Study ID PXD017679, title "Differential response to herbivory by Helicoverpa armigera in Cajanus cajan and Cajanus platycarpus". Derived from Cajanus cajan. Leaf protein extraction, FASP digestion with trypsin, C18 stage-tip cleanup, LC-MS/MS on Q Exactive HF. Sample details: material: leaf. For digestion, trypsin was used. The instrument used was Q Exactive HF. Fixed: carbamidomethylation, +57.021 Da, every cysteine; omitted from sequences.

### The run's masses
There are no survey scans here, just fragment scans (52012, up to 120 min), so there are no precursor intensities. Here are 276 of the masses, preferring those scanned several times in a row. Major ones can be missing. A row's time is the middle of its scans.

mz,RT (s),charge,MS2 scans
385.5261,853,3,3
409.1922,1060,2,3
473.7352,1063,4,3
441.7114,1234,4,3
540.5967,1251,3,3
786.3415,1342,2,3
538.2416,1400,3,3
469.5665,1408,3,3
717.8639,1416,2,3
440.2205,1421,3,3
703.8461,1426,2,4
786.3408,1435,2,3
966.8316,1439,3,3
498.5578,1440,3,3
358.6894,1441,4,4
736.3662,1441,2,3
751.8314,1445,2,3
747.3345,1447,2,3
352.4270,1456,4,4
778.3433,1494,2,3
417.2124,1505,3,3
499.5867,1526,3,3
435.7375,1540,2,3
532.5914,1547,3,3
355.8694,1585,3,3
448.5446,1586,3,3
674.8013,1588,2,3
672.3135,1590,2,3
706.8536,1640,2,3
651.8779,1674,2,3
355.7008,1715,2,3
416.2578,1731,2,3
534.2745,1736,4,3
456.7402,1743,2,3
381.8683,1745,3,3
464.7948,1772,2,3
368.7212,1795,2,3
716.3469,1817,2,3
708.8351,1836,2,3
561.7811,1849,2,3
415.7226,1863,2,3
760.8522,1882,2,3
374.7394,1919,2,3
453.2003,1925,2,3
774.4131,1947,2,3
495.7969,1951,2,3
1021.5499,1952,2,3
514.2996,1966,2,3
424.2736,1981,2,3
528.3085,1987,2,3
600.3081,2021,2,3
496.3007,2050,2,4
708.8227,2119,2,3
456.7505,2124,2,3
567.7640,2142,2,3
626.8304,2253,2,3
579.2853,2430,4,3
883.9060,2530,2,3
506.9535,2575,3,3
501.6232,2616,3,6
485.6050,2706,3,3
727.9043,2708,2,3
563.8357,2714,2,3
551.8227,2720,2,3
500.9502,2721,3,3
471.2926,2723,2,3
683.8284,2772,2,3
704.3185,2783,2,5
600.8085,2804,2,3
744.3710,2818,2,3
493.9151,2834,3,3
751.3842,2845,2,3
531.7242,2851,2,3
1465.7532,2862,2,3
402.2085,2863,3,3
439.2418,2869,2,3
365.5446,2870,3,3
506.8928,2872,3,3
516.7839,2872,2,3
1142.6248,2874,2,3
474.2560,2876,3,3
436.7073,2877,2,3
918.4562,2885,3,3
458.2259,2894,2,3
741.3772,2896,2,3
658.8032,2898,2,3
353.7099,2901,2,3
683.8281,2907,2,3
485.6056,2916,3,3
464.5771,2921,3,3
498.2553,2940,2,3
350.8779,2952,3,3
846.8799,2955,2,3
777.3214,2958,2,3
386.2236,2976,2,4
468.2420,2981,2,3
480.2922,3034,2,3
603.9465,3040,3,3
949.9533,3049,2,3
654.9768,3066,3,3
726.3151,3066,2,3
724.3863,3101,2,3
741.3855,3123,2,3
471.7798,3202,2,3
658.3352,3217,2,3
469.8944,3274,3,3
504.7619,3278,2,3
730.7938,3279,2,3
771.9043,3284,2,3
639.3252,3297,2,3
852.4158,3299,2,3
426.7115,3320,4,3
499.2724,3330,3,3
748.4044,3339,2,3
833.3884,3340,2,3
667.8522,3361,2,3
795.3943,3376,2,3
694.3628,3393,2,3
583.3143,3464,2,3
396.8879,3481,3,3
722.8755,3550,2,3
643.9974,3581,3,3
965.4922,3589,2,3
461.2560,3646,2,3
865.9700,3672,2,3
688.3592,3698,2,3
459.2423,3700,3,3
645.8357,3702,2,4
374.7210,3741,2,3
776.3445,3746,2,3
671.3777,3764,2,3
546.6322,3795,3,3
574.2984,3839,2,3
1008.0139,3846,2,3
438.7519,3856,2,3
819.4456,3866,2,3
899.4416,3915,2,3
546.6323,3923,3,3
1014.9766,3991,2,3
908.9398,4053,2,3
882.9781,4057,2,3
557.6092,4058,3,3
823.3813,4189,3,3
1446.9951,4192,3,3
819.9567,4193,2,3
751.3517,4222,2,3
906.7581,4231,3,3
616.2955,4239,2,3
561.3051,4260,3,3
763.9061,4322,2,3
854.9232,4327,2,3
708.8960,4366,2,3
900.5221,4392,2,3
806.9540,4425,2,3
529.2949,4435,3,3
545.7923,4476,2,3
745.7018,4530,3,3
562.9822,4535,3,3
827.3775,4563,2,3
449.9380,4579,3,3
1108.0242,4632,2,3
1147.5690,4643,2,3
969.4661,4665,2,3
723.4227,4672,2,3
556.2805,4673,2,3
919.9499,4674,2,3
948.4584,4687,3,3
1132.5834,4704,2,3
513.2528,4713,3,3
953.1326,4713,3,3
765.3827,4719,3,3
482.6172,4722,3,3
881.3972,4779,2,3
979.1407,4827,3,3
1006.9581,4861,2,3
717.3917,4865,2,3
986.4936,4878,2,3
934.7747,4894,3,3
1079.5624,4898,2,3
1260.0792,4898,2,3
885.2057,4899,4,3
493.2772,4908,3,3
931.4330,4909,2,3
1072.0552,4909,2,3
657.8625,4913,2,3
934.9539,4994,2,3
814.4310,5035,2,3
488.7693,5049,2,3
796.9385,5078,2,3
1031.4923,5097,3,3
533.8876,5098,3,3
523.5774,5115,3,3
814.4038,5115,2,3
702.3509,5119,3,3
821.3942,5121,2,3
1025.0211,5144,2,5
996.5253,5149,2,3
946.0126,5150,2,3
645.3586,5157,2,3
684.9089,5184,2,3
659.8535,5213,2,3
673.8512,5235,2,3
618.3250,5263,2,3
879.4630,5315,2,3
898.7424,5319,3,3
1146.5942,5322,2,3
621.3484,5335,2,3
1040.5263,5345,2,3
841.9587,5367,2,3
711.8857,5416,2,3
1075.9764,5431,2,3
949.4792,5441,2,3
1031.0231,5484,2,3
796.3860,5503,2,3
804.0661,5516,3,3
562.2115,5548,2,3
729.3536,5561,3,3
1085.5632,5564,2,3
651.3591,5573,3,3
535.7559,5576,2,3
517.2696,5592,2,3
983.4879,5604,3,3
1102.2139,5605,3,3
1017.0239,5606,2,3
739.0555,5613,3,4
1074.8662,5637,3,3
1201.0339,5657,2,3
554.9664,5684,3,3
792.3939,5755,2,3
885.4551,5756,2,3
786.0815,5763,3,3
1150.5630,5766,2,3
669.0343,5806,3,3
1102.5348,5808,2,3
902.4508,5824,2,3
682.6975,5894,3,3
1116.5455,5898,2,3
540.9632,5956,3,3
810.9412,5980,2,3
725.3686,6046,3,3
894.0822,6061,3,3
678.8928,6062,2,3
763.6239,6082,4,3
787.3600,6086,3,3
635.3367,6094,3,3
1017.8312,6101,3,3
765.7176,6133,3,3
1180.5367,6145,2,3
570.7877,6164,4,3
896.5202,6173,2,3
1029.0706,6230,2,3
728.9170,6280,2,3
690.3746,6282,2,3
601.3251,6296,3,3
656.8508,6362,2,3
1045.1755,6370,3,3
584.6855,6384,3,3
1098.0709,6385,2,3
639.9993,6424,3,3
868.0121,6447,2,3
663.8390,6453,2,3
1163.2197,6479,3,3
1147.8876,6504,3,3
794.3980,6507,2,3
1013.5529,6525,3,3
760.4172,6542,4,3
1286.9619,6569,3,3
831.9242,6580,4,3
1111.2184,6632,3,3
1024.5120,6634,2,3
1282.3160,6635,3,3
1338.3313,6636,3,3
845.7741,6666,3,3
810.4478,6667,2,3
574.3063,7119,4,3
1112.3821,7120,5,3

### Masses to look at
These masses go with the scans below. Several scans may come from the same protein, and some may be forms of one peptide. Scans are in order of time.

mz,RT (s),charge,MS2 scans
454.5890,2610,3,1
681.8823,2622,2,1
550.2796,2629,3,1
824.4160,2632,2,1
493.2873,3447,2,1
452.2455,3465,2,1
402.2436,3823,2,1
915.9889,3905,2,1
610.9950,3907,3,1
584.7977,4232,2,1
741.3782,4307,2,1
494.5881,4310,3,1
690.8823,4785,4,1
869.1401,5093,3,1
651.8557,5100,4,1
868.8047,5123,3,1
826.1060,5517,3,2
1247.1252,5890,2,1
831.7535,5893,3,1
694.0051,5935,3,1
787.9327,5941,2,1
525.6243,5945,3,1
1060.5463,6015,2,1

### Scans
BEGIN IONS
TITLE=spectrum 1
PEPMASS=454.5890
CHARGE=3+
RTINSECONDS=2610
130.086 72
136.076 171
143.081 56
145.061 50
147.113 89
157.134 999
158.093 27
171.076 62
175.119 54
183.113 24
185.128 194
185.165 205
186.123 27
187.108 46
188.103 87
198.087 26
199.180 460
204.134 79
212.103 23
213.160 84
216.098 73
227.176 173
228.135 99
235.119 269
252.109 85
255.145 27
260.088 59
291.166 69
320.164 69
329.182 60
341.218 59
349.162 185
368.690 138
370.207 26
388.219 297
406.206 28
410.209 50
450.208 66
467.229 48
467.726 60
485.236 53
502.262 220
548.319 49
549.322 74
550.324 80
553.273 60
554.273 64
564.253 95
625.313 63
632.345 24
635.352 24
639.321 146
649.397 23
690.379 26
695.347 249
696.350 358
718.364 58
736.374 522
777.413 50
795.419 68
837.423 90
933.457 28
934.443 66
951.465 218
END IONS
Candidate: AILINTPHNPSGK
Probability correct: 99%
What each peak is:
ion	m/z
y_1 +K	147.113
y_2 +G	204.134
y_3 +S	291.166
y_4 +P	388.219
y_5 +N	502.262
y_6 +H	639.321
y_6²⁺	320.164
y_7 +P	736.374
y_7²⁺	368.690
y_8 +T	837.423
y_9 +N	951.465
b_2 +AI	185.128
y_1-NH3	130.086
y_2-H2O	186.123
y_2-NH3	187.108
y_4-H2O	370.207
y_5-NH3	485.236
y_7-H2O	718.364
y_8-H2O²⁺	410.209
y_9-H2O	933.457
y_9-NH3	934.443
y_9-H2O²⁺	467.229
y_9-NH3²⁺	467.726
a_2	157.134
internal SG	145.061
internal NT-CO	188.103
internal NT-H2O	198.087
internal IL-CO	199.180
internal NP	212.103
internal NT	216.098
internal IL	227.176
internal IN	228.135
internal PH	235.119
internal HN	252.109
internal INT	329.182
internal LIN	341.218
internal PHN	349.162
internal NTPH	450.208

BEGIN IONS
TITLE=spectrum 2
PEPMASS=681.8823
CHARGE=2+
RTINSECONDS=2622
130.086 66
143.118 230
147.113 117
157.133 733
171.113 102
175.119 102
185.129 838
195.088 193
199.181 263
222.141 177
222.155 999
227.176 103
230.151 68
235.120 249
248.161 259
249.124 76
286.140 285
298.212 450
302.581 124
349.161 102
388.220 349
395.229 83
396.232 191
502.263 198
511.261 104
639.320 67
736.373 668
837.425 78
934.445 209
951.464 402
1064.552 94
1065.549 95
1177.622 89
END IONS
Candidate: AILINTPHNPSGK as its M+1 isotope
Probability correct: 99%
What each peak is:
ion	m/z
y_1 +K	147.113
y_4 +PSG	388.220
y_5 +N	502.263
y_6 +H	639.320
y_7 +P	736.373
y_8 +T	837.425
y_9 +N	951.464
y_10 +I	1064.552
y_11 +L	1177.622
b_2 +AI	185.129
b_3 +L	298.212
y_1-NH3	130.086
y_9-NH3	934.445
a_2	157.133
internal IL-CO	199.181
internal IL	227.176
internal PH	235.120
internal PHN	349.161
y_10 13C	1065.549

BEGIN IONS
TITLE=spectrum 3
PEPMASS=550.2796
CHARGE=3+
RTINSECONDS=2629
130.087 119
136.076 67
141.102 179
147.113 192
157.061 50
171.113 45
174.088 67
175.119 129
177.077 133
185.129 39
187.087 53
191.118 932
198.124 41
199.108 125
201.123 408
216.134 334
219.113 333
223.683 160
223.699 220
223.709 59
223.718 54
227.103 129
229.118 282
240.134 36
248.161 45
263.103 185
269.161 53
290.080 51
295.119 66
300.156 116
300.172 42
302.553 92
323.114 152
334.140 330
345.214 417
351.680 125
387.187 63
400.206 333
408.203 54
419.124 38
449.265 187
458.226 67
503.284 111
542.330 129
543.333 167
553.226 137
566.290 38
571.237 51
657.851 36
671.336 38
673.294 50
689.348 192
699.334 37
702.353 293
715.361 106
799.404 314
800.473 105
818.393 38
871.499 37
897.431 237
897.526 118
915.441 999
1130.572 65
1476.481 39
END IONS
Candidate: AFDLASKPEGEGTPTK as its M+1 isotope
Probability correct: 99%
What each peak is:
ion	m/z
y_1 +K	147.113
y_2 +T	248.161
y_3 +P	345.214
y_5 +GT	503.284
y_7 +GE	689.348
y_8 +E	818.393
y_9 +P	915.441
y_9²⁺	458.226
y_11 +SK	1130.572
y_13²⁺ +LA	657.851
y_14²⁺ +D	715.361
b_2 +AF	219.113
b_3 +D	334.140
y_1-NH3	130.087
y_7-H2O	671.336
y_9-H2O	897.431
a_2	191.118
internal TP-CO	171.113
internal LA	185.129
internal SK-H2O	198.124
internal TP	199.108
internal DL-CO	201.123
internal SK	216.134
internal PE	227.103
internal DL	229.118
internal FD	263.103
internal DLA	300.156
internal DLAS	387.187
internal PEGEGT	571.237

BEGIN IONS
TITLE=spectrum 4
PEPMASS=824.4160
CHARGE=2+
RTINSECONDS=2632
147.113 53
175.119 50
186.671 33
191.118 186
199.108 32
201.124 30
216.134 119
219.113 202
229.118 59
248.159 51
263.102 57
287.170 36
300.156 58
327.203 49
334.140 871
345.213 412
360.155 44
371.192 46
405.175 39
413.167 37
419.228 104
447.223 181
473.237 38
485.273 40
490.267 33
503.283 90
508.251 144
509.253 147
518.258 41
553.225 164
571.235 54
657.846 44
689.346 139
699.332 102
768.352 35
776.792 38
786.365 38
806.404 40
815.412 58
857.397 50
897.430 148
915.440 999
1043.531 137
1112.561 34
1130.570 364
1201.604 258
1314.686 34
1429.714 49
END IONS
Candidate: AFDLASKPEGEGTPTK
Probability correct: 99%
What each peak is:
ion	m/z
y_1 +K	147.113
y_2 +T	248.159
y_3 +P	345.213
y_5 +GT	503.283
y_7 +GE	689.346
y_9 +PE	915.440
y_10 +K	1043.531
y_11 +S	1130.570
y_12 +A	1201.604
y_13 +L	1314.686
y_13²⁺	657.846
y_14 +D	1429.714
b_2 +AF	219.113
b_3 +D	334.140
b_4 +L	447.223
b_5 +A	518.258
y_3-H2O	327.203
y_5-H2O	485.273
y_9-H2O	897.430
y_11-H2O	1112.561
a_2	191.118
a_4	419.228
a_5	490.267
prec-H2O²⁺	815.412
internal TP	199.108
internal DL-CO	201.124
internal SK	216.134
internal DL	229.118
internal FD	263.102
internal ASK	287.170
internal DLA	300.156
internal PEGE	413.167
internal PEGEGT	571.235

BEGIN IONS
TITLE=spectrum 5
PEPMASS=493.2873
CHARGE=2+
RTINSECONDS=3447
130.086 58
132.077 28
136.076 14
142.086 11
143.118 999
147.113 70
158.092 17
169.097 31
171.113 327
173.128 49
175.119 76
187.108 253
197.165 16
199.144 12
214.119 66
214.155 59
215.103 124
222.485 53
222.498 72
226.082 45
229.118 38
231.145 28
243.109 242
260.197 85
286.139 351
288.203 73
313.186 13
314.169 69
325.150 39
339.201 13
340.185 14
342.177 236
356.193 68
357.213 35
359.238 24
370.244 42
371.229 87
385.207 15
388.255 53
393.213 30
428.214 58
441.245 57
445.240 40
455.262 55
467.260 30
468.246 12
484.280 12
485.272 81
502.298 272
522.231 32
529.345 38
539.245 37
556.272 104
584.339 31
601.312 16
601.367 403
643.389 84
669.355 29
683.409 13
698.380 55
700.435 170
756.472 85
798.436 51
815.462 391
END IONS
Candidate: GLDVVNQIK
Probability correct: 99%
What each peak is:
ion	m/z
y_1 +K	147.113
y_2 +I	260.197
y_3 +Q	388.255
y_4 +N	502.298
y_5 +V	601.367
y_6 +V	700.435
y_7 +D	815.462
b_2 +GL	171.113
b_3 +D	286.139
b_4 +V	385.207
b_5 +V	484.280
y_1-NH3	130.086
y_3-H2O	370.244
y_3-NH3	371.229
y_4-NH3	485.272
y_5-NH3	584.339
y_6-NH3	683.409
y_7-NH3	798.436
a_2	143.118
a_4	357.213
internal DV-CO	187.108
internal VV	199.144
internal VN	214.119
internal DV	215.103
internal LD	229.118
internal NQ	243.109
internal VVN	313.186
internal DVV	314.169
internal VNQ	342.177
internal NQI	356.193
internal DVVN	428.214
internal VVNQ	441.245
internal VNQI	455.262

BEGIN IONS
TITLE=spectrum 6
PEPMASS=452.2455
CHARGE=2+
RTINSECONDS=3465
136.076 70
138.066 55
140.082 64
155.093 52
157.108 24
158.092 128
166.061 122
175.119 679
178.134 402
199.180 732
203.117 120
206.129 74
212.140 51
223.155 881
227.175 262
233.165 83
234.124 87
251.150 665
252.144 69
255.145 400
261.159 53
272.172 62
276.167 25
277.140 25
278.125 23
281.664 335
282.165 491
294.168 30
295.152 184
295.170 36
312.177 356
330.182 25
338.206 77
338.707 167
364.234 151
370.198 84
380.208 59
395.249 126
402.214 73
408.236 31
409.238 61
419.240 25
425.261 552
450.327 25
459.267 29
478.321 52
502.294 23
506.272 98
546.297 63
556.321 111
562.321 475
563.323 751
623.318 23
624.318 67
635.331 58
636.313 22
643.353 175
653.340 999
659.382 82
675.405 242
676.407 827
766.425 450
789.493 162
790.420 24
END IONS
Candidate: no reliable match

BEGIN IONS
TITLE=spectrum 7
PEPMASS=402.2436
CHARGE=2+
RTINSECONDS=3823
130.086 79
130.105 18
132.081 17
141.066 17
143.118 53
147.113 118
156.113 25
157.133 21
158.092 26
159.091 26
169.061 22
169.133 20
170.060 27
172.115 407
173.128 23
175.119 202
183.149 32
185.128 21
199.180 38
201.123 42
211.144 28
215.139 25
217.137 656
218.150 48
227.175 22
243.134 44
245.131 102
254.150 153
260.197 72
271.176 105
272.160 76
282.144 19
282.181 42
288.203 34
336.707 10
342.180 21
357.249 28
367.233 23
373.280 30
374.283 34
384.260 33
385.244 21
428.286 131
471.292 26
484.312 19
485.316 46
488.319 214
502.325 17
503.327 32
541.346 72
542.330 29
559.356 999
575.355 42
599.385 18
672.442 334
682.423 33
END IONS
Candidate: MLASLIR
Probability correct: 98%
What each peak is:
ion	m/z
y_1 +R	175.119
y_2 +I	288.203
y_4 +SL	488.319
y_5 +A	559.356
y_6 +L	672.442
b_2 +ML	245.131
y_1-NH3	158.092
y_2-NH3	271.176
y_3-NH3	384.260
y_4-NH3	471.292
y_5-H2O	541.346
y_5-NH3	542.330
a_2	217.137
internal LA-CO	157.133
internal SL-CO	173.128
internal LA	185.128
internal LI-CO	199.180
internal SL	201.123
internal LI	227.175
internal LAS-H2O	254.150
internal LAS	272.160
internal LASL	385.244

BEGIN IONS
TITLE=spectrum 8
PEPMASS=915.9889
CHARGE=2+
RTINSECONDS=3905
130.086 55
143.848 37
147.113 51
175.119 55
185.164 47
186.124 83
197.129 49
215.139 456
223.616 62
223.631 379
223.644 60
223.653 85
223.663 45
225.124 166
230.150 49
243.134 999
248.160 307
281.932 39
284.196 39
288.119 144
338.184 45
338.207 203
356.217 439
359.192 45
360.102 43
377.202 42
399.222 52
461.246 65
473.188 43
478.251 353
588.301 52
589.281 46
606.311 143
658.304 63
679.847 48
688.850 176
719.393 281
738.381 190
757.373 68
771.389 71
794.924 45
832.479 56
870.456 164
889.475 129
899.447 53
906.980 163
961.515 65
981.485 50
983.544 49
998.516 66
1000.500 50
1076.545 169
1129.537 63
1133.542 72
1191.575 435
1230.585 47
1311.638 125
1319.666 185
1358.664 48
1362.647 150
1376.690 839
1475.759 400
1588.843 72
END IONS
Candidate: ELIVGKDDELLQTETK
Probability correct: 99%
What each peak is:
ion	m/z
y_1 +K	147.113
y_2 +T	248.160
y_3 +E	377.202
y_4 +T	478.251
y_5 +Q	606.311
y_6 +L	719.393
y_7 +L	832.479
y_8 +E	961.515
y_9 +D	1076.545
y_10 +D	1191.575
y_11 +K	1319.666
y_12 +G	1376.690
y_12²⁺	688.850
y_13 +V	1475.759
y_13²⁺	738.381
y_14 +I	1588.843
y_14²⁺	794.924
b_2 +EL	243.134
b_3 +I	356.217
b_8	870.456
y_1-NH3	130.086
y_2-H2O	230.150
y_3-H2O	359.192
y_5-H2O	588.301
y_5-NH3	589.281
y_12-H2O²⁺	679.847
b_2-H2O	225.124
b_3-H2O	338.207
b_9-H2O	981.485
a_2	215.139
prec-H2O²⁺	906.980
internal GK	186.124
internal DDE	360.102
internal DDEL	473.188

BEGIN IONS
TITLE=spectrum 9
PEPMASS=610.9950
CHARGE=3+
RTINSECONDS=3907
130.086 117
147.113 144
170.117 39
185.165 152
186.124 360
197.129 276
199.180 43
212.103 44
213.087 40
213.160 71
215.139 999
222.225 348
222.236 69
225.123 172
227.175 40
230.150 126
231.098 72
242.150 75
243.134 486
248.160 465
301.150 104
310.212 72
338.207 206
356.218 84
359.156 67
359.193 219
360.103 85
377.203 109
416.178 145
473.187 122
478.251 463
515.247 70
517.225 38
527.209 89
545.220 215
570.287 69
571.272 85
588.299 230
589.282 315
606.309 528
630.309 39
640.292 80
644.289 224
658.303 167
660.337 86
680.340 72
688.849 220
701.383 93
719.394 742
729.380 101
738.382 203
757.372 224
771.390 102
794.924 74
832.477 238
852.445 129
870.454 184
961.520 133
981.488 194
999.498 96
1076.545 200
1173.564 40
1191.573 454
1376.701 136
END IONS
Same neutral mass as scan 8, at another charge and at about the same time. Shared peaks include scan 8's y_7, y_8, y_9, y_10, y_12, y_12²⁺, y_13²⁺ and y_14²⁺.
Candidate: ELIVGKDDELLQTETK
Probability correct: 99%
What each peak is:
ion	m/z
y_1 +K	147.113
y_2 +T	248.160
y_3 +E	377.203
y_4 +T	478.251
y_5 +Q	606.309
y_6 +L	719.394
y_7 +L	832.477
y_8 +E	961.520
y_9 +D	1076.545
y_10 +D	1191.573
y_11²⁺ +K	660.337
y_12 +G	1376.701
y_12²⁺	688.849
y_13²⁺ +V	738.382
y_14²⁺ +I	794.924
b_2 +EL	243.134
b_3 +I	356.218
b_8	870.454
b_9 +E	999.498
y_1-NH3	130.086
y_2-H2O	230.150
y_3-H2O	359.193
y_5-H2O	588.299
y_5-NH3	589.282
y_6-H2O	701.383
y_10-H2O	1173.564
y_12-NH3²⁺	680.340
y_13-H2O²⁺	729.380
b_2-H2O	225.123
b_3-H2O	338.207
b_8-H2O	852.445
b_9-H2O	981.488
a_2	215.139
internal IV-CO	185.165
internal GK	186.124
internal LI-CO	199.180
internal TE-H2O	213.087
internal IV	213.160
internal LI	227.175
internal TE	231.098
internal LQ	242.150
internal GKD	301.150
internal KDD	359.156
internal DDE	360.103
internal GKDD	416.178
internal DDEL	473.187

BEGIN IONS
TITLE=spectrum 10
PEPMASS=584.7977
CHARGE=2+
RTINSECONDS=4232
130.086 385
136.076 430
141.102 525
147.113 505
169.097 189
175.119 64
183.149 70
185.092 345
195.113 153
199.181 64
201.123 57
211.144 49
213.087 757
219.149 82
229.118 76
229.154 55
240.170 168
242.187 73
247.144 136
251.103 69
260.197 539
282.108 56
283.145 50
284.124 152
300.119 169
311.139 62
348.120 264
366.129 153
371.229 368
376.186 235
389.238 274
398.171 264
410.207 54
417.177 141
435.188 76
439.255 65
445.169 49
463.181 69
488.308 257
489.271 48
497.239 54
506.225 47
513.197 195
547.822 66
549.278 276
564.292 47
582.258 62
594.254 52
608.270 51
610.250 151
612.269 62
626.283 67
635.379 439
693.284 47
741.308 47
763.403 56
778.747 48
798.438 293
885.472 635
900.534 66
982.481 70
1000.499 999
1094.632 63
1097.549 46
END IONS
Candidate: APDSYFVELK
Probability correct: 99%
What each peak is:
ion	m/z
y_1 +K	147.113
y_2 +L	260.197
y_3 +E	389.238
y_4 +V	488.308
y_5 +F	635.379
y_6 +Y	798.438
y_7 +S	885.472
y_8 +D	1000.499
y_9 +P	1097.549
y_9²⁺	549.278
b_2 +AP	169.097
b_3 +D	284.124
y_1-NH3	130.086
y_2-H2O	242.187
y_3-H2O	371.229
y_8-H2O	982.481
a_2	141.102
internal PD-CO	185.092
internal VE-CO	201.123
internal PD	213.087
internal FV-CO	219.149
internal VE	229.118
internal FV	247.144
internal SY	251.103
internal PDS-H2O	282.108
internal YF-CO	283.145
internal PDS	300.119
internal YF	311.139
internal DSY-H2O	348.120
internal DSY	366.129
internal FVE	376.186
internal SYF	398.171
internal YFV	410.207
internal PDSY	463.181
internal FVEL	489.271
internal SYFV	497.239
internal DSYF	513.197
internal PDSYF	610.250
imm Y	136.076

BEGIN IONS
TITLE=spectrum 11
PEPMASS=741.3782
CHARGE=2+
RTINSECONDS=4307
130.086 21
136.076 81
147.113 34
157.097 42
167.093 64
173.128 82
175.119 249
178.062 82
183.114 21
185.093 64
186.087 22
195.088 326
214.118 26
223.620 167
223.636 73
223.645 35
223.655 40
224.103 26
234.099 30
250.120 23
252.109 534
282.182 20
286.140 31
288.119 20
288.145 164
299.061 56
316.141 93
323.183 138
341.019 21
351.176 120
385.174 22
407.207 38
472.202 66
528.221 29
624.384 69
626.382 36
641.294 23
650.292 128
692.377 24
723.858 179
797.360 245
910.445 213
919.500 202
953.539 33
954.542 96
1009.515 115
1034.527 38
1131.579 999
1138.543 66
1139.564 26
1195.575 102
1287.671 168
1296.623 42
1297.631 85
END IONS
Candidate: GHGVPDLNFAIADR
Probability correct: 99%
What each peak is:
ion	m/z
y_1 +R	175.119
y_6	692.377
y_8 +LN	919.500
y_9 +D	1034.527
y_10 +P	1131.579
y_12 +GV	1287.671
b_2 +GH	195.088
b_3 +G	252.109
b_4 +V	351.176
b_3-H2O	234.099
a_2	167.093
a_4	323.183
internal GV	157.097
Apparently also in the isolation window: SPTGEVIFGGETMR, charge 2, m/z 740.86; its peaks: b_2 185.093, b_3 286.140, y_3 407.207, b_5 472.202, y_6 650.292, y_7 797.360, y_8 910.445, y_9 1009.515, y_11 1195.575, y_12 1296.623

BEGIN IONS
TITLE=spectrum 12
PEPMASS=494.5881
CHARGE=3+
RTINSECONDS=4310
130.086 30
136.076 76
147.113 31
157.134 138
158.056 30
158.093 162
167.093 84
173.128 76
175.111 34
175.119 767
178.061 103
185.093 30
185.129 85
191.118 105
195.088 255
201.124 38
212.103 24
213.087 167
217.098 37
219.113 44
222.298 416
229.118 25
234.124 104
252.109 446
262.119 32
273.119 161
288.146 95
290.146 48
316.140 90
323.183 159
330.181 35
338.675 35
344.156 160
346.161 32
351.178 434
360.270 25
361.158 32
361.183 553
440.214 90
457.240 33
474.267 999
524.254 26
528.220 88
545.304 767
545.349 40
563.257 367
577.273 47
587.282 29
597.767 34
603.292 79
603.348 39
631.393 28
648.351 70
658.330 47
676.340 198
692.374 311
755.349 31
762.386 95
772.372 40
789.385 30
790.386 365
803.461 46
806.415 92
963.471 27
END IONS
Same neutral mass as scan 11, in a different charge state and at about the same time. Shared peaks include that scan's b_2, b_3, b_4, y_1 and y_6.
Candidate: GHGVPDLNFAIADR
Probability correct: 99%
What each peak is:
ion	m/z
y_1 +R	175.119
y_2 +D	290.146
y_3 +A	361.183
y_4 +I	474.267
y_5 +A	545.304
y_6 +F	692.374
y_7 +N	806.415
b_2 +GH	195.088
b_3 +G	252.109
b_4 +V	351.178
b_6 +PD	563.257
b_7 +L	676.340
b_7²⁺	338.675
b_8 +N	790.386
y_1-NH3	158.093
y_2-NH3	273.119
y_3-NH3	344.156
y_4-NH3	457.240
y_7-NH3	789.385
b_7-H2O	658.330
b_8-H2O	772.372
a_2	167.093
a_4	323.183
a_7	648.351
a_8	762.386
internal AI-CO	157.134
internal PD-CO	185.093
internal AI	185.129
internal FA-CO	191.118
internal DL-CO	201.124
internal PD	213.087
internal FA	219.113
internal DL	229.118
internal NF-CO	234.124
internal NF	262.119
internal PDLN	440.214
internal PDLNF	587.282

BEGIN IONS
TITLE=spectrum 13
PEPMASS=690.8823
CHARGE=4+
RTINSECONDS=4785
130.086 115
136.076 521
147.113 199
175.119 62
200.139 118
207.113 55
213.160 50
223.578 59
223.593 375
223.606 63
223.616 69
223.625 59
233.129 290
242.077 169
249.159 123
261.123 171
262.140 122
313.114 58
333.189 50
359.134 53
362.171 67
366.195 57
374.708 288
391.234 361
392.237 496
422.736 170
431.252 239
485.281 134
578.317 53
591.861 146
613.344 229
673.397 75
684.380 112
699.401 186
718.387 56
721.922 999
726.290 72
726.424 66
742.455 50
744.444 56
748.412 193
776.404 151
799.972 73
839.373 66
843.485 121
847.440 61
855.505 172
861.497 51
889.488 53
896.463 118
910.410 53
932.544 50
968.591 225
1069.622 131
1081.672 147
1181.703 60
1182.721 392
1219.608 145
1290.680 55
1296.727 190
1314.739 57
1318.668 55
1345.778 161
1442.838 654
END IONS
Candidate: RKAEQYLADSGVPYTIIRPGGLLDK
Probability correct: 99%
What each peak is:
ion	m/z
y_1 +K	147.113
y_2 +D	262.140
y_7	699.401
y_8 +R	855.505
y_9 +I	968.591
y_10 +I	1081.672
y_11 +T	1182.721
y_11²⁺	591.861
y_12 +Y	1345.778
y_12²⁺	673.397
y_13 +P	1442.838
y_13²⁺	721.922
y_15²⁺ +GV	799.972
y_16²⁺ +S	843.485
b_4	485.281
b_5 +Q	613.344
b_6 +Y	776.404
b_7 +L	889.488
b_11	1219.608
b_12 +V	1318.668
y_1-NH3	130.086
a_6	748.412
a_7	861.497
a_12	1290.680
internal KA	200.139
internal PY-CO	233.129
internal PY	261.123
internal PYT	362.171
internal PYTIIR	744.444
imm Y	136.076

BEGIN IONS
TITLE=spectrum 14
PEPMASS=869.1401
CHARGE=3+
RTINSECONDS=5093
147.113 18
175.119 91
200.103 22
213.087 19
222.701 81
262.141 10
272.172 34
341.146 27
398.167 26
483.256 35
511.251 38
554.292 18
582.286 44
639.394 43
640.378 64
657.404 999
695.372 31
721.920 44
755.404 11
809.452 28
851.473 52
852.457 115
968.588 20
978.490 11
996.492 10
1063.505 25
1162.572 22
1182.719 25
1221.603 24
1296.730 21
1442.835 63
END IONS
Candidate: KAEQYLADSGVPYTIIRPGGLLDK as its M+1 isotope
Probability correct: 90%
What each peak is:
ion	m/z
y_1 +K	147.113
y_2 +D	262.141
y_9	968.588
y_11 +TI	1182.719
y_13 +PY	1442.835
y_13²⁺	721.920
b_10	1063.505
b_11 +V	1162.572

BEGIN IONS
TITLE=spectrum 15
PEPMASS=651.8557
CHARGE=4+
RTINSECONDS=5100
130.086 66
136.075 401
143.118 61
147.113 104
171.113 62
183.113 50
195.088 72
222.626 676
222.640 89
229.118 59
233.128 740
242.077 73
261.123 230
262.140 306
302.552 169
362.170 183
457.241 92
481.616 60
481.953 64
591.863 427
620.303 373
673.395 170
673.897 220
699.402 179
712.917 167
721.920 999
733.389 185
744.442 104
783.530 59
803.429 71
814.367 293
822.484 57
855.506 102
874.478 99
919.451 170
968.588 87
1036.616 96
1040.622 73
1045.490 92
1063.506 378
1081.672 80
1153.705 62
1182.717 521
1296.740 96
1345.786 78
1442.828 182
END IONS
Against scan 13, the neutral mass is about 156.11 Da lighter. Shared peaks include that scan's y_9, y_10, y_11, y_11²⁺, y_12, y_12²⁺, y_13 and y_13²⁺. Shifted by that mass: scan 13's b_5 to 457.241 (b_4 here), b_6 to 620.303 (b_5 here), b_7 to 733.389 (b_6 here), b_11 to 1063.506 (b_10 here).
Candidate: KAEQYLADSGVPYTIIRPGGLLDK
Probability correct: 99%
What each peak is:
ion	m/z
y_1 +K	147.113
y_2 +D	262.140
y_7	699.402
y_8 +R	855.506
y_9 +I	968.588
y_10 +I	1081.672
y_11 +T	1182.717
y_11²⁺	591.863
y_12 +Y	1345.786
y_12²⁺	673.395
y_13 +P	1442.828
y_13²⁺	721.920
y_13³⁺	481.616
b_4	457.241
b_5 +Y	620.303
b_6 +L	733.389
b_8 +AD	919.451
b_10 +SG	1063.506
y_1-NH3	130.086
y_13-H2O²⁺	712.917
b_2-NH3	183.113
b_10-H2O	1045.490
internal GL-CO	143.118
internal GL	171.113
internal LD	229.118
internal PY-CO	233.128
internal PY	261.123
internal PYT	362.170
internal PYTIIR	744.442
imm Y	136.075
y_13³⁺ 13C	481.953
y_12²⁺ 13C	673.897

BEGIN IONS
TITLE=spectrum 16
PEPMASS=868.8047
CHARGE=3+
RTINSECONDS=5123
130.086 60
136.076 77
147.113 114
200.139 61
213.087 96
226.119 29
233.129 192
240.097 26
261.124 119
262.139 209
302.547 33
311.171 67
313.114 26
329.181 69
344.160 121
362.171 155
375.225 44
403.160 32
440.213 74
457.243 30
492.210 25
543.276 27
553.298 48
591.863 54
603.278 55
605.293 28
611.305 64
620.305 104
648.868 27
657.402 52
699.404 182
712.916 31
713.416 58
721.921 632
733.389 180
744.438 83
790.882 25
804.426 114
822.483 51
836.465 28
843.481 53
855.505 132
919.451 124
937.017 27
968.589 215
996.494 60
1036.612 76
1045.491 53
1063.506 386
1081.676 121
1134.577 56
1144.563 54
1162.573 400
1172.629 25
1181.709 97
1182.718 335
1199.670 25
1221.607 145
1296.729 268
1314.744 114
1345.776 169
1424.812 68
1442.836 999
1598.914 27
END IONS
The same neutral mass as scan 15, in a different charge state and at about the same time. Recurring here: scan 15's y_8, y_9, y_10, y_11, y_11²⁺, y_12, y_13 and y_13²⁺.
Candidate: KAEQYLADSGVPYTIIRPGGLLDK
Probability correct: 99%
What each peak is:
ion	m/z
y_1 +K	147.113
y_2 +D	262.139
y_3 +L	375.225
y_7	699.404
y_8 +R	855.505
y_9 +I	968.589
y_10 +I	1081.676
y_11 +T	1182.718
y_11²⁺	591.863
y_12 +Y	1345.776
y_13 +P	1442.836
y_13²⁺	721.921
y_15 +GV	1598.914
y_16²⁺ +S	843.481
b_2 +KA	200.139
b_3 +E	329.181
b_4 +Q	457.243
b_5 +Y	620.305
b_6 +L	733.389
b_7 +A	804.426
b_8 +D	919.451
b_10 +SG	1063.506
b_11 +V	1162.573
y_1-NH3	130.086
y_13-H2O²⁺	712.916
b_3-H2O	311.171
b_4-NH3	440.213
b_5-NH3	603.278
b_10-H2O	1045.491
b_11-H2O	1144.563
a_11	1134.577
internal PY-CO	233.129
internal PY	261.124
internal PYT-H2O	344.160
internal PYT	362.171
internal AEQY	492.210
internal PGGLLD	553.298
internal PYTIIR	744.438
imm Y	136.076

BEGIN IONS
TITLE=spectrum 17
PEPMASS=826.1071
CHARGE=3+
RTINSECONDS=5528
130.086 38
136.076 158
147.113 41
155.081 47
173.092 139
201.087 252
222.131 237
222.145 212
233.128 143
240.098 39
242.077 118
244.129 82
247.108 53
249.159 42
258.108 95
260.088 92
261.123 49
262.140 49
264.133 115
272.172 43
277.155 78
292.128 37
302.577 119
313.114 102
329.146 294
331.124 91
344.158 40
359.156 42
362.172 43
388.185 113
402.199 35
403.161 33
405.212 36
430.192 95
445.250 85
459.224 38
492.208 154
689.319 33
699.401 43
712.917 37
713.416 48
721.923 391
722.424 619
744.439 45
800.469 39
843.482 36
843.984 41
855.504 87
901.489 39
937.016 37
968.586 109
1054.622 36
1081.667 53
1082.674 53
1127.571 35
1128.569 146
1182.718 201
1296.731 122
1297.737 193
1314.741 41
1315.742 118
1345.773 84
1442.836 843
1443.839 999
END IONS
Relative to scan 16, this peptide measures about 128.09 Da lighter. Recurring here: that scan's y_8, y_9, y_10, y_11, y_12, y_13, y_13²⁺ and y_16²⁺. Shifted by that mass: scan 16's b_3 to 201.087 (b_2 here), b_4 to 329.146 (b_3 here), b_5 to 492.208 (b_4 here).
Candidate: AEQYLADSGVPYTIIRPGGLLDK
Probability correct: 99%
What each peak is:
ion	m/z
y_1 +K	147.113
y_2 +D	262.140
y_7	699.401
y_8 +R	855.504
y_9 +I	968.586
y_10 +I	1081.667
y_11 +T	1182.718
y_12 +Y	1345.773
y_13 +P	1442.836
y_13²⁺	721.923
y_16²⁺ +SGV	843.482
b_2 +AE	201.087
b_3 +Q	329.146
b_4 +Y	492.208
y_1-NH3	130.086
y_2-H2O	244.129
y_13-H2O²⁺	712.917
a_2	173.092
internal DSG-H2O	242.077
internal DSG	260.088
internal ADSG	331.124
internal PYT-H2O	344.158
internal DSGV	359.156
internal PYT	362.172
internal QYL	405.212
internal PYTIIR	744.439
imm Y	136.076
y_13-H2O²⁺ 13C	713.416
y_13²⁺ 13C	722.424
y_16²⁺ 13C	843.984
y_10 13C	1082.674
y_13 13C	1443.839

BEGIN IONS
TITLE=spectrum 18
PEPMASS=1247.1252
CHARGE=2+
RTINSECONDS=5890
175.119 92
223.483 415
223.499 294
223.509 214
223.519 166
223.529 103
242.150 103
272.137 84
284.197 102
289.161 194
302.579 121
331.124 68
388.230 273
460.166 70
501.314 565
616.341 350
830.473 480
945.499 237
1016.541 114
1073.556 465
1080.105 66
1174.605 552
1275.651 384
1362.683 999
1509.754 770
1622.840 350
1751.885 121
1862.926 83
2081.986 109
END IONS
Candidate: GLLQSDQELFSTTGADTIDIVNR
Probability correct: 99%
What each peak is:
ion	m/z
y_1 +R	175.119
y_2 +N	289.161
y_3 +V	388.230
y_4 +I	501.314
y_5 +D	616.341
y_7 +TI	830.473
y_8 +D	945.499
y_9 +A	1016.541
y_10 +G	1073.556
y_11 +T	1174.605
y_12 +T	1275.651
y_13 +S	1362.683
y_14 +F	1509.754
y_15 +L	1622.840
y_16 +E	1751.885
y_19 +SDQ	2081.986
b_3 +GLL	284.197
y_2-NH3	272.137
y_17-NH3	1862.926
internal LQ	242.150
internal QSD	331.124
internal SDQE	460.166

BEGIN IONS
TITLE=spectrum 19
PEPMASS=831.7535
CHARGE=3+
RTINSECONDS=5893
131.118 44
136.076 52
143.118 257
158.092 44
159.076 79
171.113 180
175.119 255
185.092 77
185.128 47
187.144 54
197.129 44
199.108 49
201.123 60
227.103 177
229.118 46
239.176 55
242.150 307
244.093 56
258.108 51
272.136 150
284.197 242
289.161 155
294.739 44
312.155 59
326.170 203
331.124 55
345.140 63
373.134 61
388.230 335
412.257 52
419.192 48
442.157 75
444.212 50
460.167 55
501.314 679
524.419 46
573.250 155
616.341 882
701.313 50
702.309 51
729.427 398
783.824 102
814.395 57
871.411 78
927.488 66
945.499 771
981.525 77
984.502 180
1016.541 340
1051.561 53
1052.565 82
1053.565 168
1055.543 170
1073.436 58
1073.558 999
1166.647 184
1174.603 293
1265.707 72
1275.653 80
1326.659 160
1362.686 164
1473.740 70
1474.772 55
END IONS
The same neutral mass as scan 18, at another charge and at about the same time. Recurring here: that scan's y_4, y_5, y_8, y_9, y_10, y_11, y_12 and y_13.
Candidate: GLLQSDQELFSTTGADTIDIVNR
Probability correct: 99%
What each peak is:
ion	m/z
y_1 +R	175.119
y_2 +N	289.161
y_3 +V	388.230
y_4 +I	501.314
y_5 +D	616.341
y_6 +I	729.427
y_8 +DT	945.499
y_9 +A	1016.541
y_10 +G	1073.558
y_11 +T	1174.603
y_12 +T	1275.653
y_13 +S	1362.686
b_2 +GL	171.113
b_3 +L	284.197
b_4 +Q	412.257
b_8	871.411
b_9 +L	984.502
y_1-NH3	158.092
y_2-NH3	272.136
y_8-H2O	927.488
y_10-H2O	1055.543
a_2	143.118
internal TG	159.076
internal ID-CO	201.123
internal ID	229.118
internal LQ	242.150
internal DQ	244.093
internal QE	258.108
internal QSD	331.124
internal TGAD	345.140
internal DQE	373.134
internal LQSD	444.212
internal SDQE	460.167

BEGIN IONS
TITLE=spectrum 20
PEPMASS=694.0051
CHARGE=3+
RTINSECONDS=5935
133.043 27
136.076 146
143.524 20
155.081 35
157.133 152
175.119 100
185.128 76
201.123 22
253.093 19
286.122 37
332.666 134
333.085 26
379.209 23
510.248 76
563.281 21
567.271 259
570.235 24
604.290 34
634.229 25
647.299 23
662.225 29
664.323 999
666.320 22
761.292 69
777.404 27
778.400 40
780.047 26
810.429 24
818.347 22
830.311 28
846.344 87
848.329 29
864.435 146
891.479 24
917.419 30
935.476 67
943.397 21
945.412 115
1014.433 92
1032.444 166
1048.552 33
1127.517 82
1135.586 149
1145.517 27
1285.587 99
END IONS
Candidate: LAYDMDHVSIASLPGMFGR
Probability correct: 99%
What each peak is:
ion	m/z
y_1 +R	175.119
y_3 +FG	379.209
y_4 +M	510.248
y_5 +G	567.271
y_6 +P	664.323
y_6²⁺	332.666
y_7 +L	777.404
y_8 +S	864.435
y_9 +A	935.476
y_10 +I	1048.552
y_11 +S	1135.586
b_2 +LA	185.128
b_7	846.344
b_8 +V	945.412
b_9 +S	1032.444
y_6-NH3	647.299
b_9-H2O	1014.433
b_10-H2O	1127.517
b_12-H2O	1285.587
a_2	157.133
a_7	818.347
a_8	917.419
internal PG	155.081
internal SI	201.123
internal DH	253.093
internal PGM	286.122
imm Y	136.076

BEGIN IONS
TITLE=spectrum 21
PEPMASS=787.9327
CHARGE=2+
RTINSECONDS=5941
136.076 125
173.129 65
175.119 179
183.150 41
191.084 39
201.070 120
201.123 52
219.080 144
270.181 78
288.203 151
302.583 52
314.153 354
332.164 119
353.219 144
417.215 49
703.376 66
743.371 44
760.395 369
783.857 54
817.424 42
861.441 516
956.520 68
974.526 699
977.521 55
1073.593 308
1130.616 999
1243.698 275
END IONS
Candidate: MSIIGVLTGTQGEIR
Probability correct: 99%
What each peak is:
ion	m/z
y_1 +R	175.119
y_2 +I	288.203
y_6	703.376
y_7 +G	760.395
y_8 +T	861.441
y_9 +L	974.526
y_10 +V	1073.593
y_11 +G	1130.616
y_12 +I	1243.698
b_2 +MS	219.080
b_3 +I	332.164
y_7-NH3	743.371
y_9-H2O	956.520
b_2-H2O	201.070
b_3-H2O	314.153
a_2	191.084
internal SI-CO	173.129
internal SI	201.123
internal IGV	270.181

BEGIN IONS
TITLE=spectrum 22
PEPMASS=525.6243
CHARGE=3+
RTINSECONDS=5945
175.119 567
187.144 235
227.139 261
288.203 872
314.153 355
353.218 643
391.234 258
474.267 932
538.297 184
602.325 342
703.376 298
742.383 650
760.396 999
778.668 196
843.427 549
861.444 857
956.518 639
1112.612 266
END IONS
Same neutral mass as scan 21, at another charge and at about the same time. The peaks in common include scan 21's y_1, y_2, y_6, y_7 and y_8.
Candidate: MSIIGVLTGTQGEIR
Probability correct: 99%
What each peak is:
ion	m/z
y_1 +R	175.119
y_2 +I	288.203
y_4 +GE	474.267
y_5 +Q	602.325
y_6 +T	703.376
y_7 +G	760.396
y_8 +T	861.444
y_7-H2O	742.383
y_8-H2O	843.427
y_9-H2O	956.518
y_11-H2O	1112.612
b_3-H2O	314.153

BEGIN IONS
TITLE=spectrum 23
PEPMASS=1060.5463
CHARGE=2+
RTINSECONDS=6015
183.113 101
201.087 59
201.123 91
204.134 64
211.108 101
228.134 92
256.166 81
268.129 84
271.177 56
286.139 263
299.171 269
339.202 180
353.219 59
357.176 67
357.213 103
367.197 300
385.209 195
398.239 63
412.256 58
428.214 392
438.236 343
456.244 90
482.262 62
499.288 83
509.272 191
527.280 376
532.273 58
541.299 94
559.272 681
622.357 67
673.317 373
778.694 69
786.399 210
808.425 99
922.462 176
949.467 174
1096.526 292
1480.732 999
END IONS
Candidate: EVGVAAIPTSVFYLNPEEGK
Probability correct: 99%
What each peak is:
ion	m/z
y_2 +GK	204.134
y_5 +PEE	559.272
y_6 +N	673.317
y_7 +L	786.399
y_8 +Y	949.467
y_9 +F	1096.526
y_13	1480.732
b_3 +EVG	286.139
b_4 +V	385.209
b_5 +A	456.244
b_6 +A	527.280
b_2-H2O	211.108
b_3-H2O	268.129
b_4-H2O	367.197
b_5-H2O	438.236
b_6-H2O	509.272
b_7-H2O	622.357
a_2	201.123
a_4	357.213
a_6	499.288
internal LN	228.134
internal VGV	256.166
internal GVAA	299.171
internal AAIP	353.219
internal PTSVF	532.273

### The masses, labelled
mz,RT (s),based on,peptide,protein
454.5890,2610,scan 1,AILINTPHNPSGK,Aminotransferase ybdL (A0A151RKK4)
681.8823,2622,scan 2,AILINTPHNPSGK as its M+1 isotope,Aminotransferase ybdL (A0A151RKK4)
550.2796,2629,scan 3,AFDLASKPEGEGTPTK as its M+1 isotope,Uncharacterized protein At5g02240 family (A0A151R7E1)
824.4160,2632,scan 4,AFDLASKPEGEGTPTK,Uncharacterized protein At5g02240 family (A0A151R7E1)
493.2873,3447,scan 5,GLDVVNQIK,Peroxidase (A0A151R7J8)
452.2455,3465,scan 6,unknown,-
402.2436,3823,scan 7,MLASLIR,Peroxidase (A0A151R7J8)
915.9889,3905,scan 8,ELIVGKDDELLQTETK,Uncharacterized protein At5g02240 family (A0A151R7E1)
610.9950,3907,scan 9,ELIVGKDDELLQTETK,Uncharacterized protein At5g02240 family (A0A151R7E1)
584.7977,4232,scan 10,APDSYFVELK,Aminotransferase ybdL (A0A151RKK4)
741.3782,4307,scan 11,GHGVPDLNFAIADR,Aminotransferase ybdL (A0A151RKK4)
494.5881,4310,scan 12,GHGVPDLNFAIADR,Aminotransferase ybdL (A0A151RKK4)
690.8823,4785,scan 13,RKAEQYLADSGVPYTIIRPGGLLDK,Uncharacterized protein At5g02240 family (A0A151R7E1)
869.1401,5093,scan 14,KAEQYLADSGVPYTIIRPGGLLDK as its M+1 isotope,Uncharacterized protein At5g02240 family (A0A151R7E1)
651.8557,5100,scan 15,KAEQYLADSGVPYTIIRPGGLLDK,Uncharacterized protein At5g02240 family (A0A151R7E1)
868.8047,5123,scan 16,KAEQYLADSGVPYTIIRPGGLLDK,Uncharacterized protein At5g02240 family (A0A151R7E1)
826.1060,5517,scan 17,AEQYLADSGVPYTIIRPGGLLDK,Uncharacterized protein At5g02240 family (A0A151R7E1)
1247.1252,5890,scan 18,GLLQSDQELFSTTGADTIDIVNR,Peroxidase (A0A151R7J8)
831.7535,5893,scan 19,GLLQSDQELFSTTGADTIDIVNR,Peroxidase (A0A151R7J8)
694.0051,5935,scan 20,LAYDMDHVSIASLPGMFGR,Aminotransferase ybdL (A0A151RKK4)
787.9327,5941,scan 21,MSIIGVLTGTQGEIR,a variant or close relative of Peroxidase (A0A151R7J8)
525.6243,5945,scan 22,MSIIGVLTGTQGEIR,a variant or close relative of Peroxidase (A0A151R7J8)
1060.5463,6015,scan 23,EVGVAAIPTSVFYLNPEEGK,Aminotransferase ybdL (A0A151RKK4)

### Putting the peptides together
- Scans 1, 2, 10, 11, 12, 20 and 23: 5 peptides of Aminotransferase ybdL (KK1_035474, A0A151RKK4). These scans cover residues 59-72, 159-171, 201-219, 275-284 and 336-355 of its 383 residues.
- Scans 3, 4, 8, 9, 13, 14, 15, 16 and 17: 5 peptides of Uncharacterized protein At5g02240 family (KK1_040298, A0A151R7E1). These scans cover residues 74-98, 104-119 and 143-158 of its 171 residues.
- Scans 5, 7, 18, 19, 21 and 22: 4 peptides of Peroxidase (KK1_040277, A0A151R7J8) or of its close relatives.